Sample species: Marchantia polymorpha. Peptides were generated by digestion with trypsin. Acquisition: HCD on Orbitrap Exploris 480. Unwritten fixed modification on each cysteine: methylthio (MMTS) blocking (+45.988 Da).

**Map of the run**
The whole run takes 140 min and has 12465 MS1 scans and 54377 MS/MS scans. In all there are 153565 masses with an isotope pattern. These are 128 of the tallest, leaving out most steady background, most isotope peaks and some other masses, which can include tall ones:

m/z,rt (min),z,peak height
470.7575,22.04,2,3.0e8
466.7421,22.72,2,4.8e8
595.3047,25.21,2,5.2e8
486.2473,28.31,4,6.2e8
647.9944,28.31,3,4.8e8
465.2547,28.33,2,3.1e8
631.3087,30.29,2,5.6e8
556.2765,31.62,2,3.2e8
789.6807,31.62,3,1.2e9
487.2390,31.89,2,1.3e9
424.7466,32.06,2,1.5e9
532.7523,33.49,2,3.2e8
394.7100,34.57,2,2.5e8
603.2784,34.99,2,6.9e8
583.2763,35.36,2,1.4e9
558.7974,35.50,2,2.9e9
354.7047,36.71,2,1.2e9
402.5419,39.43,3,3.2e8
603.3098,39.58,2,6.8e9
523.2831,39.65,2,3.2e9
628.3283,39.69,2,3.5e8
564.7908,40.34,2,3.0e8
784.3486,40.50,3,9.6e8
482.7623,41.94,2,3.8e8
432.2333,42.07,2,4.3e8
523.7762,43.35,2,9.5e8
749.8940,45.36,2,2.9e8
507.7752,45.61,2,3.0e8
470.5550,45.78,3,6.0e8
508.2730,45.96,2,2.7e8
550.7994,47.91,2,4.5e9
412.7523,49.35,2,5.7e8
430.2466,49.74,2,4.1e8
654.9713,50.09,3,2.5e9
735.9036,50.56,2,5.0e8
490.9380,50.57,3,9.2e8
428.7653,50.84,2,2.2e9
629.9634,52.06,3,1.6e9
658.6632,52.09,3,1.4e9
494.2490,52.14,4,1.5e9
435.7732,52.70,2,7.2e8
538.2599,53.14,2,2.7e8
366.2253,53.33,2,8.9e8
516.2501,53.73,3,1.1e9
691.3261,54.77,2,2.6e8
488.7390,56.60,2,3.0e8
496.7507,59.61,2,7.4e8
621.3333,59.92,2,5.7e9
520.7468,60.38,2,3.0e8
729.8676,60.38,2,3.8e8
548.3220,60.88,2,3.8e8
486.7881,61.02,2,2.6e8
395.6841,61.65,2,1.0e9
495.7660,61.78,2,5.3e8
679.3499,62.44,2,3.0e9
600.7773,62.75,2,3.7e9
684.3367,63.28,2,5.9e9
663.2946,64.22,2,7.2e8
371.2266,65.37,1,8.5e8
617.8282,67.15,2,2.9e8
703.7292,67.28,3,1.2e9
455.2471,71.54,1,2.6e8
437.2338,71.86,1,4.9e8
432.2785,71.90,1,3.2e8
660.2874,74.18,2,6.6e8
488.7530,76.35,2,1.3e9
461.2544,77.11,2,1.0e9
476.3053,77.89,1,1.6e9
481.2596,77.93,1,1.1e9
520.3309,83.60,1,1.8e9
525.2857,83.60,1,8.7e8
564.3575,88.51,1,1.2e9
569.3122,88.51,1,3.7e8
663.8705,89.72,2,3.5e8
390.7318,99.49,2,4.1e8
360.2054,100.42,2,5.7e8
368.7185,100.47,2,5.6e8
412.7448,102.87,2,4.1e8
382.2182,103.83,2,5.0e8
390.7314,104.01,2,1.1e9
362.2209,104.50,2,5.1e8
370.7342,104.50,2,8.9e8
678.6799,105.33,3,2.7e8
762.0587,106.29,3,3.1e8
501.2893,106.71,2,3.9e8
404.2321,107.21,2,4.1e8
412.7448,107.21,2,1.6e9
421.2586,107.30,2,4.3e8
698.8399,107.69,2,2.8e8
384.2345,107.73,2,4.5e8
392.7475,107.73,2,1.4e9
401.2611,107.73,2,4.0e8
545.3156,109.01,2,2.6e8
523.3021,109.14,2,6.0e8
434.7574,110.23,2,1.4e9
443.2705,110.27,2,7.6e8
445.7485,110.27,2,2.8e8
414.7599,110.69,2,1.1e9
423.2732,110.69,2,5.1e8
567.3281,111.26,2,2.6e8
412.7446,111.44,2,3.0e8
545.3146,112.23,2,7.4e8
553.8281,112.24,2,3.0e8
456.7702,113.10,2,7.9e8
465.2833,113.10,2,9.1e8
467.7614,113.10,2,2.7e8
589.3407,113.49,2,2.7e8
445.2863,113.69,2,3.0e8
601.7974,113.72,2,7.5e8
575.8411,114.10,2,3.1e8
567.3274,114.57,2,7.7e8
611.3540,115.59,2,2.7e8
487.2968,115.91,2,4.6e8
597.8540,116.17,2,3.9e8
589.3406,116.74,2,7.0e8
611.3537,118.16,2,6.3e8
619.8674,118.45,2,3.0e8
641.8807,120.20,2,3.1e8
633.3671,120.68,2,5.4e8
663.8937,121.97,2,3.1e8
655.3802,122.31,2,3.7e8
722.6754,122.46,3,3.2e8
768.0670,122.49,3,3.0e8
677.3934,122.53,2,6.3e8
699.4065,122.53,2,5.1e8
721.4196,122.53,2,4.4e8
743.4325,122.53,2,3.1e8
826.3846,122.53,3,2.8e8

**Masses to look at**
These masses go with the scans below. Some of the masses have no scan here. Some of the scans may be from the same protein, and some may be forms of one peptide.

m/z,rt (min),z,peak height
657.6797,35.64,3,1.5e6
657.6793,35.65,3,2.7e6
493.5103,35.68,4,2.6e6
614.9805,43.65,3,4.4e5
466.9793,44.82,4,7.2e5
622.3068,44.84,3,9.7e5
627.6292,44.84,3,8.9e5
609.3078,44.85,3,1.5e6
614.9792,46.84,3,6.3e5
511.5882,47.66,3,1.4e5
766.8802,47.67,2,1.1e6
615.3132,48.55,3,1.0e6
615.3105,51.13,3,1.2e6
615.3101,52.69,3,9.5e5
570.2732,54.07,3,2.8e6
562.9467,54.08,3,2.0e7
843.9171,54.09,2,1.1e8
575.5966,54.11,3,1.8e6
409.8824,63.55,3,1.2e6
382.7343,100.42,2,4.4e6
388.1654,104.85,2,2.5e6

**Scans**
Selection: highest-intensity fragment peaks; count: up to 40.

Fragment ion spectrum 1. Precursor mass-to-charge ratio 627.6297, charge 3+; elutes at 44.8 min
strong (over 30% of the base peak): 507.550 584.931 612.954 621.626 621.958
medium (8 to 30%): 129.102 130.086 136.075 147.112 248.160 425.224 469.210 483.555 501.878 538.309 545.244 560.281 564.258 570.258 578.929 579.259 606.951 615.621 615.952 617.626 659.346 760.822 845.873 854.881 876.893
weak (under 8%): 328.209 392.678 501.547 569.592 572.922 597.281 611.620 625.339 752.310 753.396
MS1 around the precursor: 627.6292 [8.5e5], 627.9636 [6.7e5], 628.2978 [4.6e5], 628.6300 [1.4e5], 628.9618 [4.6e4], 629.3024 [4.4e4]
Ions assigned: 147.112: y1; 248.160: y2; 425.224: b4; 538.309: b5; 625.339: b6; 753.396: b7; 760.822: b14 2+; 129.102: y1-H2O; 130.086: y1-NH3; 752.310: b14-NH3 2+; 621.626: precursor-H2O 3+; 621.958: precursor-NH3 3+
Peptide candidates:
- RGPNISQQSEQAADLTK with a calcium ion in place of two protons (+37.947 Da); the site is not settled (prob. 40%)

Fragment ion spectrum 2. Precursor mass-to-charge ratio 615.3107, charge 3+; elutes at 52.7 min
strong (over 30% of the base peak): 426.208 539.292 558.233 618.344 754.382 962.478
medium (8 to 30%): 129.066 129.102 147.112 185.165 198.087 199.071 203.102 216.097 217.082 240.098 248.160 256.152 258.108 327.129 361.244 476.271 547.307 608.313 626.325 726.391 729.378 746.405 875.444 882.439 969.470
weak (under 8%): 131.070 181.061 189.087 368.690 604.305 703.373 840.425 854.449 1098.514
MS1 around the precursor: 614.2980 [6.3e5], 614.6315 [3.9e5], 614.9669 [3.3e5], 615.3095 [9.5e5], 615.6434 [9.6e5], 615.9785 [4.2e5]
Ions assigned: 147.112: y1; 248.160: y2; 361.244: y3; 476.271: y4; 547.307: y5; 618.344: y6; 746.405: y7; 875.444: y8; 962.478: y9; 426.208: b4; 539.292: b5; 626.325: b6; 754.382: b7; 882.439: b8; 969.470: b9; 1098.514: b10; 129.102: y1-H2O; 729.378: y7-NH3; 608.313: b6-H2O; 368.690: b7-H2O 2+; 726.391: a7; 854.449: a8; 189.087: internal-SE-CO; 198.087: internal-SQ-H2O; 199.071: internal-SE-H2O; 216.097: internal-SQ; 217.082: internal-SE; 240.098: internal-EQ-H2O; 258.108: internal-EQ
Peptide candidates:
- RGPN(deam)ISQQSEQAADLTK (prob. 95%)

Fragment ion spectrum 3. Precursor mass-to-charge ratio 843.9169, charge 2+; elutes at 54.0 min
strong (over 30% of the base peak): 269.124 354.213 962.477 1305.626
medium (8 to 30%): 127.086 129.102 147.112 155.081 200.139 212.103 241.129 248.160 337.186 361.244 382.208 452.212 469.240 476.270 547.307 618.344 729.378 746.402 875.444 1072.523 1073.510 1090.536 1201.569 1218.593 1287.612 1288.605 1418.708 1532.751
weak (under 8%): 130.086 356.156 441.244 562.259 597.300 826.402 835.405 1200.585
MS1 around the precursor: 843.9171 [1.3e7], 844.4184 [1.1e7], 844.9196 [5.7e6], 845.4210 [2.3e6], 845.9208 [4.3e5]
Compared with scan 2, the neutral mass is about 157.09 Da lighter. Shared peaks include that scan's y2, y3, y4, y5, y6, y7, y8 and y9. Shifted by that mass: scan 2's b4 to 269.124 (b3 here), b5 to 382.208 (b4 here), b6 to 469.240 (b5 here), b7 to 597.300 (b6 here).
Ions assigned: 147.112: y1; 248.160: y2; 361.244: y3; 476.270: y4; 547.307: y5; 618.344: y6; 746.402: y7; 875.444: y8; 962.477: y9; 1090.536: y10; 1218.593: y11; 1305.626: y12; 1418.708: y13; 1532.751: y14; 155.081: b2; 269.124: b3; 382.208: b4; 469.240: b5; 597.300: b6; 129.102: y1-H2O; 130.086: y1-NH3; 729.378: y7-NH3; 1072.523: y10-H2O; 1073.510: y10-NH3; 1200.585: y11-H2O; 1201.569: y11-NH3; 1287.612: y12-H2O; 1288.605: y12-NH3; 452.212: b5-NH3; 127.086: a2; 241.129: a3; 354.213: a4; 441.244: a5; 835.405: precursor-NH3 2+; 212.103: internal-PN
Peptide candidates:
- GPNISQQSEQAADLTK (prob. 99%)

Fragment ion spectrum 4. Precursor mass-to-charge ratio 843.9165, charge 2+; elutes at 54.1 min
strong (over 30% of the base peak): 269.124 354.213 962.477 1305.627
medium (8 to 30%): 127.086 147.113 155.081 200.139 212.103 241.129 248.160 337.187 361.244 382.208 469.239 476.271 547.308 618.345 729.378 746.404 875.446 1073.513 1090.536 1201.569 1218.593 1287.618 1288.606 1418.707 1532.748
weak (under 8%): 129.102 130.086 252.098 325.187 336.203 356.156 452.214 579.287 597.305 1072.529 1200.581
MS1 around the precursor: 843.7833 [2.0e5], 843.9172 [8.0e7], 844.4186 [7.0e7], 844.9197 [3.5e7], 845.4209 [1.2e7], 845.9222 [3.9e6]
Same precursor as scan 3 and at about the same time. Shared peaks include that scan's y7, y8, y9, y10, y11, y12, y13 and y14.
Ions assigned: 147.113: y1; 248.160: y2; 361.244: y3; 476.271: y4; 547.308: y5; 618.345: y6; 746.404: y7; 875.446: y8; 962.477: y9; 1090.536: y10; 1218.593: y11; 1305.627: y12; 1418.707: y13; 1532.748: y14; 155.081: b2; 269.124: b3; 382.208: b4; 469.239: b5; 129.102: y1-H2O; 130.086: y1-NH3; 729.378: y7-NH3; 1072.529: y10-H2O; 1073.513: y10-NH3; 1200.581: y11-H2O; 1201.569: y11-NH3; 1287.618: y12-H2O; 1288.606: y12-NH3; 252.098: b3-NH3; 452.214: b5-NH3; 579.287: b6-H2O; 127.086: a2; 241.129: a3; 354.213: a4; 212.103: internal-PN; 325.187: internal-PNI
Peptide candidates:
- GPNISQQSEQAADLTK (prob. 99%)

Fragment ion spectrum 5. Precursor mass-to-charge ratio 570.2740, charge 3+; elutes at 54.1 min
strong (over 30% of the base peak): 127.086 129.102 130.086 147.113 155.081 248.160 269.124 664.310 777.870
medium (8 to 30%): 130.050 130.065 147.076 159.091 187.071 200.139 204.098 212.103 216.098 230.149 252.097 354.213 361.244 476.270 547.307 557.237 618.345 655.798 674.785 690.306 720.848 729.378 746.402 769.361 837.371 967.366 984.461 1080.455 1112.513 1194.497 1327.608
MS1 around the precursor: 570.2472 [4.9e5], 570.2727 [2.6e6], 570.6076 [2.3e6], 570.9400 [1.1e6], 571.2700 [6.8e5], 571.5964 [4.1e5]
Against scan 3, this peptide measures about 21.98 Da heavier. Shared peaks include scan 3's b3, y1, y2, y3, y4, y5, y6 and y7. Shifted by that mass: that scan's y9 to 984.461, y10 to 1112.513, y12 to 1327.608.
Ions assigned: 147.113: y1; 248.160: y2; 361.244: y3; 476.270: y4; 547.307: y5; 618.345: y6; 746.402: y7; 984.461: y9; 1112.513: y10; 1327.608: y12; 664.310: y12 2+; 720.848: y13 2+; 777.870: y14 2+; 155.081: b2; 269.124: b3; 129.102: y1-H2O; 130.086: y1-NH3; 230.149: y2-H2O; 729.378: y7-NH3; 655.798: y12-NH3 2+; 769.361: y14-NH3 2+; 252.097: b3-NH3; 127.086: a2; 187.071: internal-AD; 212.103: internal-PN; 216.098: internal-SQ
Peptide candidates:
- GPNISQQSEQAADLTK with a sodium ion in place of a proton (+21.982 Da) (unlocalised) (prob. 90%)

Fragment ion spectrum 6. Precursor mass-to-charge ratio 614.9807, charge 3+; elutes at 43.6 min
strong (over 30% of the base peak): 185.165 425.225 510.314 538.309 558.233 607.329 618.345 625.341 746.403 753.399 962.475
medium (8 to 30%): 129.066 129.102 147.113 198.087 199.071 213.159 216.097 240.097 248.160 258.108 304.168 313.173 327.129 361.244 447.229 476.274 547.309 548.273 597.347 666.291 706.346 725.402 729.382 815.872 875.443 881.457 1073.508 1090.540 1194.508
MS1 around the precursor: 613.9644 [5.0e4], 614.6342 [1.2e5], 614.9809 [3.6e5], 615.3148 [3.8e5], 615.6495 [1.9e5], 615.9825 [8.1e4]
Against scan 2, the neutral mass is about 0.99 Da lighter. Shared peaks include scan 2's y2, y3, y4, y5, y6, y7, y8 and y9. Moved by the same mass: scan 2's b4 to 425.225, b5 to 538.309, b6 to 625.341, b7 to 753.399, b8 to 881.457.
Ions assigned: 147.113: y1; 248.160: y2; 361.244: y3; 476.274: y4; 547.309: y5; 618.345: y6; 746.403: y7; 875.443: y8; 962.475: y9; 1090.540: y10; 425.225: b4; 538.309: b5; 625.341: b6; 313.173: b6 2+; 753.399: b7; 881.457: b8; 129.102: y1-H2O; 729.382: y7-NH3; 1073.508: y10-NH3; 607.329: b6-H2O; 304.168: b6-H2O 2+; 510.314: a5; 597.347: a6; 725.402: a7; 198.087: internal-SQ-H2O; 216.097: internal-SQ; 240.097: internal-EQ-H2O; 258.108: internal-EQ
Peptide candidates:
- RGPNISQQSEQAADLTK (prob. 99%)

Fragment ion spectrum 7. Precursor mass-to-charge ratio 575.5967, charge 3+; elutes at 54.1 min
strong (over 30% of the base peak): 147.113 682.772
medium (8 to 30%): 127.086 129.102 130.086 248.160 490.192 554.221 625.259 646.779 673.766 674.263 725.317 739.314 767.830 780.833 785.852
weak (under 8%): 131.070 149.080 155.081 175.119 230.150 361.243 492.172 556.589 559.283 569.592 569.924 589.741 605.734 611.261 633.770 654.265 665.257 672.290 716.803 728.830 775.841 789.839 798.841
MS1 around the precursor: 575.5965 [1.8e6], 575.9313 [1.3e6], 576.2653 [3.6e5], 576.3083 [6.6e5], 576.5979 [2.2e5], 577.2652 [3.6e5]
Ions assigned: 147.113: y1; 248.160: y2; 361.243: y3; 672.290: y12 2+; 728.830: y13 2+; 785.852: y14 2+; 556.589: y15 3+; 155.081: b2; 129.102: y1-H2O; 130.086: y1-NH3; 230.150: y2-H2O; 127.086: a2; 569.592: precursor-H2O 3+; 569.924: precursor-NH3 3+
Peptide candidates:
- GPNISQQSEQAADLTK, carrying a calcium ion in place of two protons (+37.947 Da) at an undetermined site (prob. 40%)

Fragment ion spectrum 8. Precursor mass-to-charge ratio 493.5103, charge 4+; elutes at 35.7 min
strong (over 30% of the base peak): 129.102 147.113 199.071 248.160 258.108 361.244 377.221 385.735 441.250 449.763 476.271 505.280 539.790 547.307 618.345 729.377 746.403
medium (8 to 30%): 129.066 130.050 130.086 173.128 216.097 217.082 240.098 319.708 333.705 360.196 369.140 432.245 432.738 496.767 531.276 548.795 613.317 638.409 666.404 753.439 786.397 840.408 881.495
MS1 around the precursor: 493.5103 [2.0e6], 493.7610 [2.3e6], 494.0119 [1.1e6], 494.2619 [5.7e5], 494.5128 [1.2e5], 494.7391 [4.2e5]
Against scan 6, the neutral mass is about 128.09 Da heavier. Recurring here: that scan's y1, y2, y3, y4, y5, y6 and y7. Moved by the same mass, divided by the ion's charge: that scan's b5 to 666.404 (b6 here), b6 to 753.439 (b7 here), b6 2+ to 377.221 (b7 2+ here), b7 to 881.495 (b8 here).
Ions assigned: 147.113: y1; 248.160: y2; 361.244: y3; 476.271: y4; 547.307: y5; 618.345: y6; 746.403: y7; 666.404: b6; 333.705: b6 2+; 753.439: b7; 377.221: b7 2+; 881.495: b8; 441.250: b8 2+; 505.280: b9 2+; 548.795: b10 2+; 613.317: b11 2+; 129.102: y1-H2O; 130.086: y1-NH3; 729.377: y7-NH3; 432.245: b8-H2O 2+; 432.738: b8-NH3 2+; 496.767: b9-NH3 2+; 539.790: b10-H2O 2+; 638.409: a6; 199.071: internal-SE-H2O; 216.097: internal-SQ; 217.082: internal-SE; 240.098: internal-EQ-H2O; 258.108: internal-EQ
Peptide candidates:
- KRGPNISQQSEQAADLTK (prob. 99%)

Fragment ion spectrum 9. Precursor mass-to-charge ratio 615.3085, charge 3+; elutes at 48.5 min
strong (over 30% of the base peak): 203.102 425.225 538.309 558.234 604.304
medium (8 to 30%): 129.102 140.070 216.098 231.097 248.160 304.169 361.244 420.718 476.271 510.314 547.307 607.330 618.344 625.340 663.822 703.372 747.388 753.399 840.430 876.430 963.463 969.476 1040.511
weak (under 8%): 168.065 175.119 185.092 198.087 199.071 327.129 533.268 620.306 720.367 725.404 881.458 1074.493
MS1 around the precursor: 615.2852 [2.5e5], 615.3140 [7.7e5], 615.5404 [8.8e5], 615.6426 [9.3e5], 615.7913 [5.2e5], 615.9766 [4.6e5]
Same precursor as scan 2, but 4 min earlier. A modification may sit on another residue here, which would move the fragments between the two sites. Shared peaks include that scan's y2, y3, y4, y5 and y6.
Ions assigned: 248.160: y2; 361.244: y3; 476.271: y4; 547.307: y5; 618.344: y6; 747.388: y7; 876.430: y8; 963.463: y9; 425.225: b4; 538.309: b5; 625.340: b6; 753.399: b7; 881.458: b8; 129.102: y1-H2O; 1074.493: y10-NH3; 607.330: b6-H2O; 304.169: b6-H2O 2+; 510.314: a5; 725.404: a7
Peptide candidates:
- RGPNISQQSEQ(deam)AADLTK (prob. 99%)

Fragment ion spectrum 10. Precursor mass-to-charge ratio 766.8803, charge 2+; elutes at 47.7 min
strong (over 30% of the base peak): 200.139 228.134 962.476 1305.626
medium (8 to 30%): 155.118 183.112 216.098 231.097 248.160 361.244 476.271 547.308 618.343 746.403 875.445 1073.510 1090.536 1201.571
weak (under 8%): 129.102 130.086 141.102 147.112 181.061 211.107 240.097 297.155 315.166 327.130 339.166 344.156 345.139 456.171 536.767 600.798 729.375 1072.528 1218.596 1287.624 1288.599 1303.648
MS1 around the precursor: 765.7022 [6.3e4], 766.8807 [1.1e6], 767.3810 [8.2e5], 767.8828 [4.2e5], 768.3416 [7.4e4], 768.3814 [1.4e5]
Compared with scan 4, this peptide measures about 154.07 Da lighter. The peaks in common include scan 4's y5, y6, y7, y8, y9, y10, y11 and y12. Shifted by that mass: scan 4's b4 to 228.134 (b2 here), b5 to 315.166 (b3 here).
Ions assigned: 147.112: y1; 248.160: y2; 361.244: y3; 476.271: y4; 547.308: y5; 618.343: y6; 746.403: y7; 875.445: y8; 962.476: y9; 1090.536: y10; 1218.596: y11; 1305.626: y12; 228.134: b2; 315.166: b3; 129.102: y1-H2O; 130.086: y1-NH3; 729.375: y7-NH3; 1072.528: y10-H2O; 1073.510: y10-NH3; 536.767: y10-H2O 2+; 1201.571: y11-NH3; 600.798: y11-H2O 2+; 1287.624: y12-H2O; 1288.599: y12-NH3; 211.107: b2-NH3; 297.155: b3-H2O; 200.139: a2; 216.098: internal-SQ; 327.130: internal-QSE-H2O; 344.156: internal-SQQ; 345.139: internal-QSE
Peptide candidates:
- NISQQSEQAADLTK (prob. 99%)

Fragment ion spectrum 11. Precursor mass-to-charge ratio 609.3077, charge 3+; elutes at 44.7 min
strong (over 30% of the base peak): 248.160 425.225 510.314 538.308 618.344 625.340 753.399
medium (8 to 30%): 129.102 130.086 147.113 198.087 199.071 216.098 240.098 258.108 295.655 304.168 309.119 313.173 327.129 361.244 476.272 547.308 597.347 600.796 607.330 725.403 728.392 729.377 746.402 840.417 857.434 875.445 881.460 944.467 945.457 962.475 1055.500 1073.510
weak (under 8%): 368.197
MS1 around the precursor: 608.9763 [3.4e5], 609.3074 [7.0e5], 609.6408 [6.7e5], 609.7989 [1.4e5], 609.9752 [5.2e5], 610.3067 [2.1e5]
Compared with scan 6, this peptide measures about 17.02 Da lighter. Recurring here: that scan's y2, y3, y4, y5, y6, y7, y8 and y9. Shifted by that mass: that scan's y10 to 1073.510.
Ions assigned: 147.113: y1; 248.160: y2; 361.244: y3; 476.272: y4; 547.308: y5; 618.344: y6; 746.402: y7; 875.445: y8; 962.475: y9; 1073.510: y10; 425.225: b4; 538.308: b5; 625.340: b6; 313.173: b6 2+; 753.399: b7; 129.102: y1-H2O; 130.086: y1-NH3; 728.392: y7-H2O; 729.377: y7-NH3; 857.434: y8-H2O; 944.467: y9-H2O; 945.457: y9-NH3; 1055.500: y10-H2O; 607.330: b6-H2O; 304.168: b6-H2O 2+; 368.197: b7-H2O 2+; 510.314: a5; 597.347: a6; 725.403: a7; 198.087: internal-SQ-H2O; 199.071: internal-Q(-nh3)S; 216.098: internal-SQ; 240.098: internal-QQ(-nh3); 258.108: internal-EQ; 309.119: internal-SQQ(-nh3)-H2O; 327.129: internal-SQQ(-nh3)
Peptide candidates:
- RGPNISQQ(-nh3)SEQAADLTK (prob. 70%)

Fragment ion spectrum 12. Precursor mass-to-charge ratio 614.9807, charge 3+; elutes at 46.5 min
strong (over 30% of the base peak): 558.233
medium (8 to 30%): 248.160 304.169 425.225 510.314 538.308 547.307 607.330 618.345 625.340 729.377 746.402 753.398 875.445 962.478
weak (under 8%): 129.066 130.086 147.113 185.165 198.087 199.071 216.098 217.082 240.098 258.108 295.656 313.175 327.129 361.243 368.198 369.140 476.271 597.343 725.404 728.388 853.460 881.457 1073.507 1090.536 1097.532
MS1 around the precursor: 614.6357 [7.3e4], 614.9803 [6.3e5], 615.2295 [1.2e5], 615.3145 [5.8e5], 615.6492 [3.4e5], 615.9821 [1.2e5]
The same precursor as scan 6, but 3 min later. Recurring here: scan 6's y3, y4, y5, y6, y7, y8, y9 and y10.
Ions assigned: 147.113: y1; 248.160: y2; 361.243: y3; 476.271: y4; 547.307: y5; 618.345: y6; 746.402: y7; 875.445: y8; 962.478: y9; 1090.536: y10; 425.225: b4; 538.308: b5; 625.340: b6; 313.175: b6 2+; 753.398: b7; 881.457: b8; 1097.532: b10; 130.086: y1-NH3; 728.388: y7-H2O; 729.377: y7-NH3; 1073.507: y10-NH3; 607.330: b6-H2O; 304.169: b6-H2O 2+; 368.198: b7-H2O 2+; 510.314: a5; 597.343: a6; 725.404: a7; 853.460: a8; 198.087: internal-SQ-H2O; 199.071: internal-SE-H2O; 216.098: internal-SQ; 217.082: internal-SE; 240.098: internal-EQ-H2O; 258.108: internal-EQ
Peptide candidates:
- RGPNISQQSEQAADLTK (prob. 99%)

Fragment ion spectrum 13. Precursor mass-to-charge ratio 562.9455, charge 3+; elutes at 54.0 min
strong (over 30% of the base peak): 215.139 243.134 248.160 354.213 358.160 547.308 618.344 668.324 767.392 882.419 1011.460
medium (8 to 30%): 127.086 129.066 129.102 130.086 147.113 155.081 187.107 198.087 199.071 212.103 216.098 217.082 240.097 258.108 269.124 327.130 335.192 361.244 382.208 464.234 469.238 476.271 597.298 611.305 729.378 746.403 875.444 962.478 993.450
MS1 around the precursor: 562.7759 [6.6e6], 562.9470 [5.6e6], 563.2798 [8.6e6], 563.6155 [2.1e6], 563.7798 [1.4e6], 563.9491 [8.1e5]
The same neutral mass as scan 4, at another charge and at about the same time. The peaks in common include scan 4's y2, y3, y4, y5, y6, y7, y8 and y9.
Ions assigned: 147.113: y1; 248.160: y2; 361.244: y3; 476.271: y4; 547.308: y5; 618.344: y6; 746.403: y7; 875.444: y8; 962.478: y9; 155.081: b2; 269.124: b3; 382.208: b4; 469.238: b5; 597.298: b6; 129.102: y1-H2O; 130.086: y1-NH3; 729.378: y7-NH3; 127.086: a2; 354.213: a4; 258.108: internal-AAD
Peptide candidates:
- GPNISQQSEQAADLTK (prob. 99%)
Apparently also in the isolation window: LEDVGFESTK (2+, m/z 562.78): 243.134: b2; 335.192: y3; 358.160: b3; 464.234: y4; 611.305: y5; 668.324: y6; 767.392: y7; 882.419: y8; 1011.460: y9

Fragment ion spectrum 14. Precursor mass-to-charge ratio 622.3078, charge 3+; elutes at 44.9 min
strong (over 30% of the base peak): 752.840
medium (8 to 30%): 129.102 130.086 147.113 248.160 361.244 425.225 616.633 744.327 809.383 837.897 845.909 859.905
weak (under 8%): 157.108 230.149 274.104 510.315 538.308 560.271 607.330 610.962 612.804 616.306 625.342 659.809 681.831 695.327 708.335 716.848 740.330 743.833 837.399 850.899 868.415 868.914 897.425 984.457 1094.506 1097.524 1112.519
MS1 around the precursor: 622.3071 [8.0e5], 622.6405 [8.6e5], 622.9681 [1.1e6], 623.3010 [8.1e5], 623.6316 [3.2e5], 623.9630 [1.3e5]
Against scan 6, this peptide measures about 21.98 Da heavier. Shared peaks include scan 6's b4, b5, b6, y1, y2 and y3. Moved by the same mass: that scan's y8 to 897.425, y9 to 984.457, y10 to 1112.519.
Ions assigned: 147.113: y1; 248.160: y2; 361.244: y3; 897.425: y8; 984.457: y9; 1112.519: y10; 425.225: b4; 538.308: b5; 625.342: b6; 659.809: b12 2+; 695.327: b13 2+; 752.840: b14 2+; 809.383: b15 2+; 859.905: b16 2+; 129.102: y1-H2O; 130.086: y1-NH3; 230.149: y2-H2O; 1094.506: y10-H2O; 845.909: y16-H2O 2+; 607.330: b6-H2O; 743.833: b14-H2O 2+; 744.327: b14-NH3 2+; 850.899: b16-H2O 2+; 510.315: a5; 616.306: precursor-H2O 3+; 616.633: precursor-NH3 3+
Peptide candidates:
- RGPNISQQSEQAADLTK with a sodium ion in place of a proton (+21.982 Da) (unlocalised) (prob. 90%)

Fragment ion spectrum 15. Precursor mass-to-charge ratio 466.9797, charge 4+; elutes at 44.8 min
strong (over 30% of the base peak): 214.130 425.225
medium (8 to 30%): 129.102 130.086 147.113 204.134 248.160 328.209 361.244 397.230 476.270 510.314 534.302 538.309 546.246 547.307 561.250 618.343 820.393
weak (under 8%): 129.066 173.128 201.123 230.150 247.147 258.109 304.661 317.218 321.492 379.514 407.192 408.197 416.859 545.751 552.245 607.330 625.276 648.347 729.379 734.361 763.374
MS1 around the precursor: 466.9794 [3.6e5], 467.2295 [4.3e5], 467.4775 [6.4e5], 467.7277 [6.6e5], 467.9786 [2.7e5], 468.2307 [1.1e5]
Same neutral mass as scan 14, at another charge and at about the same time. Shared peaks include that scan's b4, b5, y1, y2 and y3.
Ions assigned: 147.113: y1; 248.160: y2; 361.244: y3; 476.270: y4; 547.307: y5; 618.343: y6; 214.130: b2; 425.225: b4; 538.309: b5; 129.102: y1-H2O; 130.086: y1-NH3; 230.150: y2-H2O; 729.379: y7-NH3; 408.197: b4-NH3; 607.330: b6-H2O; 304.661: b6-NH3 2+; 397.230: a4; 510.314: a5; 173.128: internal-IS-CO; 201.123: internal-IS; 258.109: internal-AAD
Peptide candidates:
- RGPNISQQSEQAADLTK, carrying a sodium ion in place of a proton (+21.982 Da) at an undetermined site (prob. 90%)

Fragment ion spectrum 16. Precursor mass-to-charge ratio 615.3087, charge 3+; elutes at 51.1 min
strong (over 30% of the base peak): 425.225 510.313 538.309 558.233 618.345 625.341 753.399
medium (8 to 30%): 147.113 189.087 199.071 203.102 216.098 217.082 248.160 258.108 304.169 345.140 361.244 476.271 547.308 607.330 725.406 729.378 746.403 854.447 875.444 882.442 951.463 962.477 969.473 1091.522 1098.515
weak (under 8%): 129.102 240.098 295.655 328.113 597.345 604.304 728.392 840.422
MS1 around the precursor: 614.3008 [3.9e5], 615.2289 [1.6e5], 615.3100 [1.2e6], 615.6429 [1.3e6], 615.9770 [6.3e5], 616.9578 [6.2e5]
Same precursor as scan 9, but 3 min later. A modification may sit on another residue here, which would move the fragments between the two sites. The peaks in common include scan 9's b5, b6, b7, y2, y3, y4, y5 and y6.
Ions assigned: 147.113: y1; 248.160: y2; 361.244: y3; 476.271: y4; 547.308: y5; 618.345: y6; 746.403: y7; 875.444: y8; 962.477: y9; 1091.522: y10; 425.225: b4; 538.309: b5; 625.341: b6; 753.399: b7; 882.442: b8; 969.473: b9; 1098.515: b10; 129.102: y1-H2O; 728.392: y7-H2O; 729.378: y7-NH3; 607.330: b6-H2O; 304.169: b6-H2O 2+; 951.463: b9-H2O; 510.313: a5; 597.345: a6; 725.406: a7; 854.447: a8; 189.087: internal-Q(deam)S-CO; 199.071: internal-Q(deam)S-H2O; 216.098: internal-SQ; 217.082: internal-Q(deam)S; 258.108: internal-QQ(deam); 345.140: internal-SQQ(deam)
Peptide candidates:
- RGPNISQQ(deam)SEQAADLTK (prob. 99%)

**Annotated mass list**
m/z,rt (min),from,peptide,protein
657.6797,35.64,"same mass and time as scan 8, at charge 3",KRGPNISQQSEQAADLTK,Eukaryotic translation initiation factor 5B (A0A176VVP8)
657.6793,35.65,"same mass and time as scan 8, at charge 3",KRGPNISQQSEQAADLTK,Eukaryotic translation initiation factor 5B (A0A176VVP8)
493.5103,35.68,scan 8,KRGPNISQQSEQAADLTK,Eukaryotic translation initiation factor 5B (A0A176VVP8)
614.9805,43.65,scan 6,RGPNISQQSEQAADLTK,Eukaryotic translation initiation factor 5B (A0A176VVP8)
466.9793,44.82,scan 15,RGPNISQQSEQAADLTK + a sodium ion in place of a proton (+21.982 Da) (site open),Eukaryotic translation initiation factor 5B (A0A176VVP8)
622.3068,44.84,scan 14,"RGPNISQQSEQAADLTK and a sodium ion in place of a proton (+21.982 Da), position not fixed by the fragments",Eukaryotic translation initiation factor 5B (A0A176VVP8)
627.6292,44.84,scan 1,RGPNISQQSEQAADLTK + a calcium ion in place of two protons (+37.947 Da) (site open) (only a guess),"Eukaryotic translation initiation factor 5B (A0A176VVP8), if the peptide is right"
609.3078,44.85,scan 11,RGPNISQQ(-nh3)SEQAADLTK (uncertain),"Eukaryotic translation initiation factor 5B (A0A176VVP8), if the peptide is right"
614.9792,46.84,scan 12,RGPNISQQSEQAADLTK,Eukaryotic translation initiation factor 5B (A0A176VVP8)
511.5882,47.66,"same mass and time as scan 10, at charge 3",NISQQSEQAADLTK,Eukaryotic translation initiation factor 5B (A0A176VVP8)
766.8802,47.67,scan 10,NISQQSEQAADLTK,Eukaryotic translation initiation factor 5B (A0A176VVP8)
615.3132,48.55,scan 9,RGPNISQQSEQ(deam)AADLTK,Eukaryotic translation initiation factor 5B (A0A176VVP8)
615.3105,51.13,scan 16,RGPNISQQ(deam)SEQAADLTK,Eukaryotic translation initiation factor 5B (A0A176VVP8)
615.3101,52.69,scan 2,RGPN(deam)ISQQSEQAADLTK,Eukaryotic translation initiation factor 5B (A0A176VVP8)
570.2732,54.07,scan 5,"GPNISQQSEQAADLTK plus a sodium ion in place of a proton (+21.982 Da), site not determined",Eukaryotic translation initiation factor 5B (A0A176VVP8)
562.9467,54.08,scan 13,GPNISQQSEQAADLTK,Eukaryotic translation initiation factor 5B (A0A176VVP8)
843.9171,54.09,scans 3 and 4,GPNISQQSEQAADLTK,Eukaryotic translation initiation factor 5B (A0A176VVP8)
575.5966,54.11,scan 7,"GPNISQQSEQAADLTK plus a calcium ion in place of two protons (+37.947 Da), site not determined (only a guess)","Eukaryotic translation initiation factor 5B (A0A176VVP8), if the peptide is right"
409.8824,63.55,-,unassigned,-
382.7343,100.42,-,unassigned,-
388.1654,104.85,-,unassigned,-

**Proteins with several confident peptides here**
- Scans 2, 3, 4, 5, 6, 8, 9, 10, 12, 13, 14, 15 and 16: 4 peptides of Eukaryotic translation initiation factor 5B (AXG93_4242s1090, A0A176VVP8). These scans cover residues 738-755 of its 1601 residues. Scans 1, 7 and 11 may belong here too.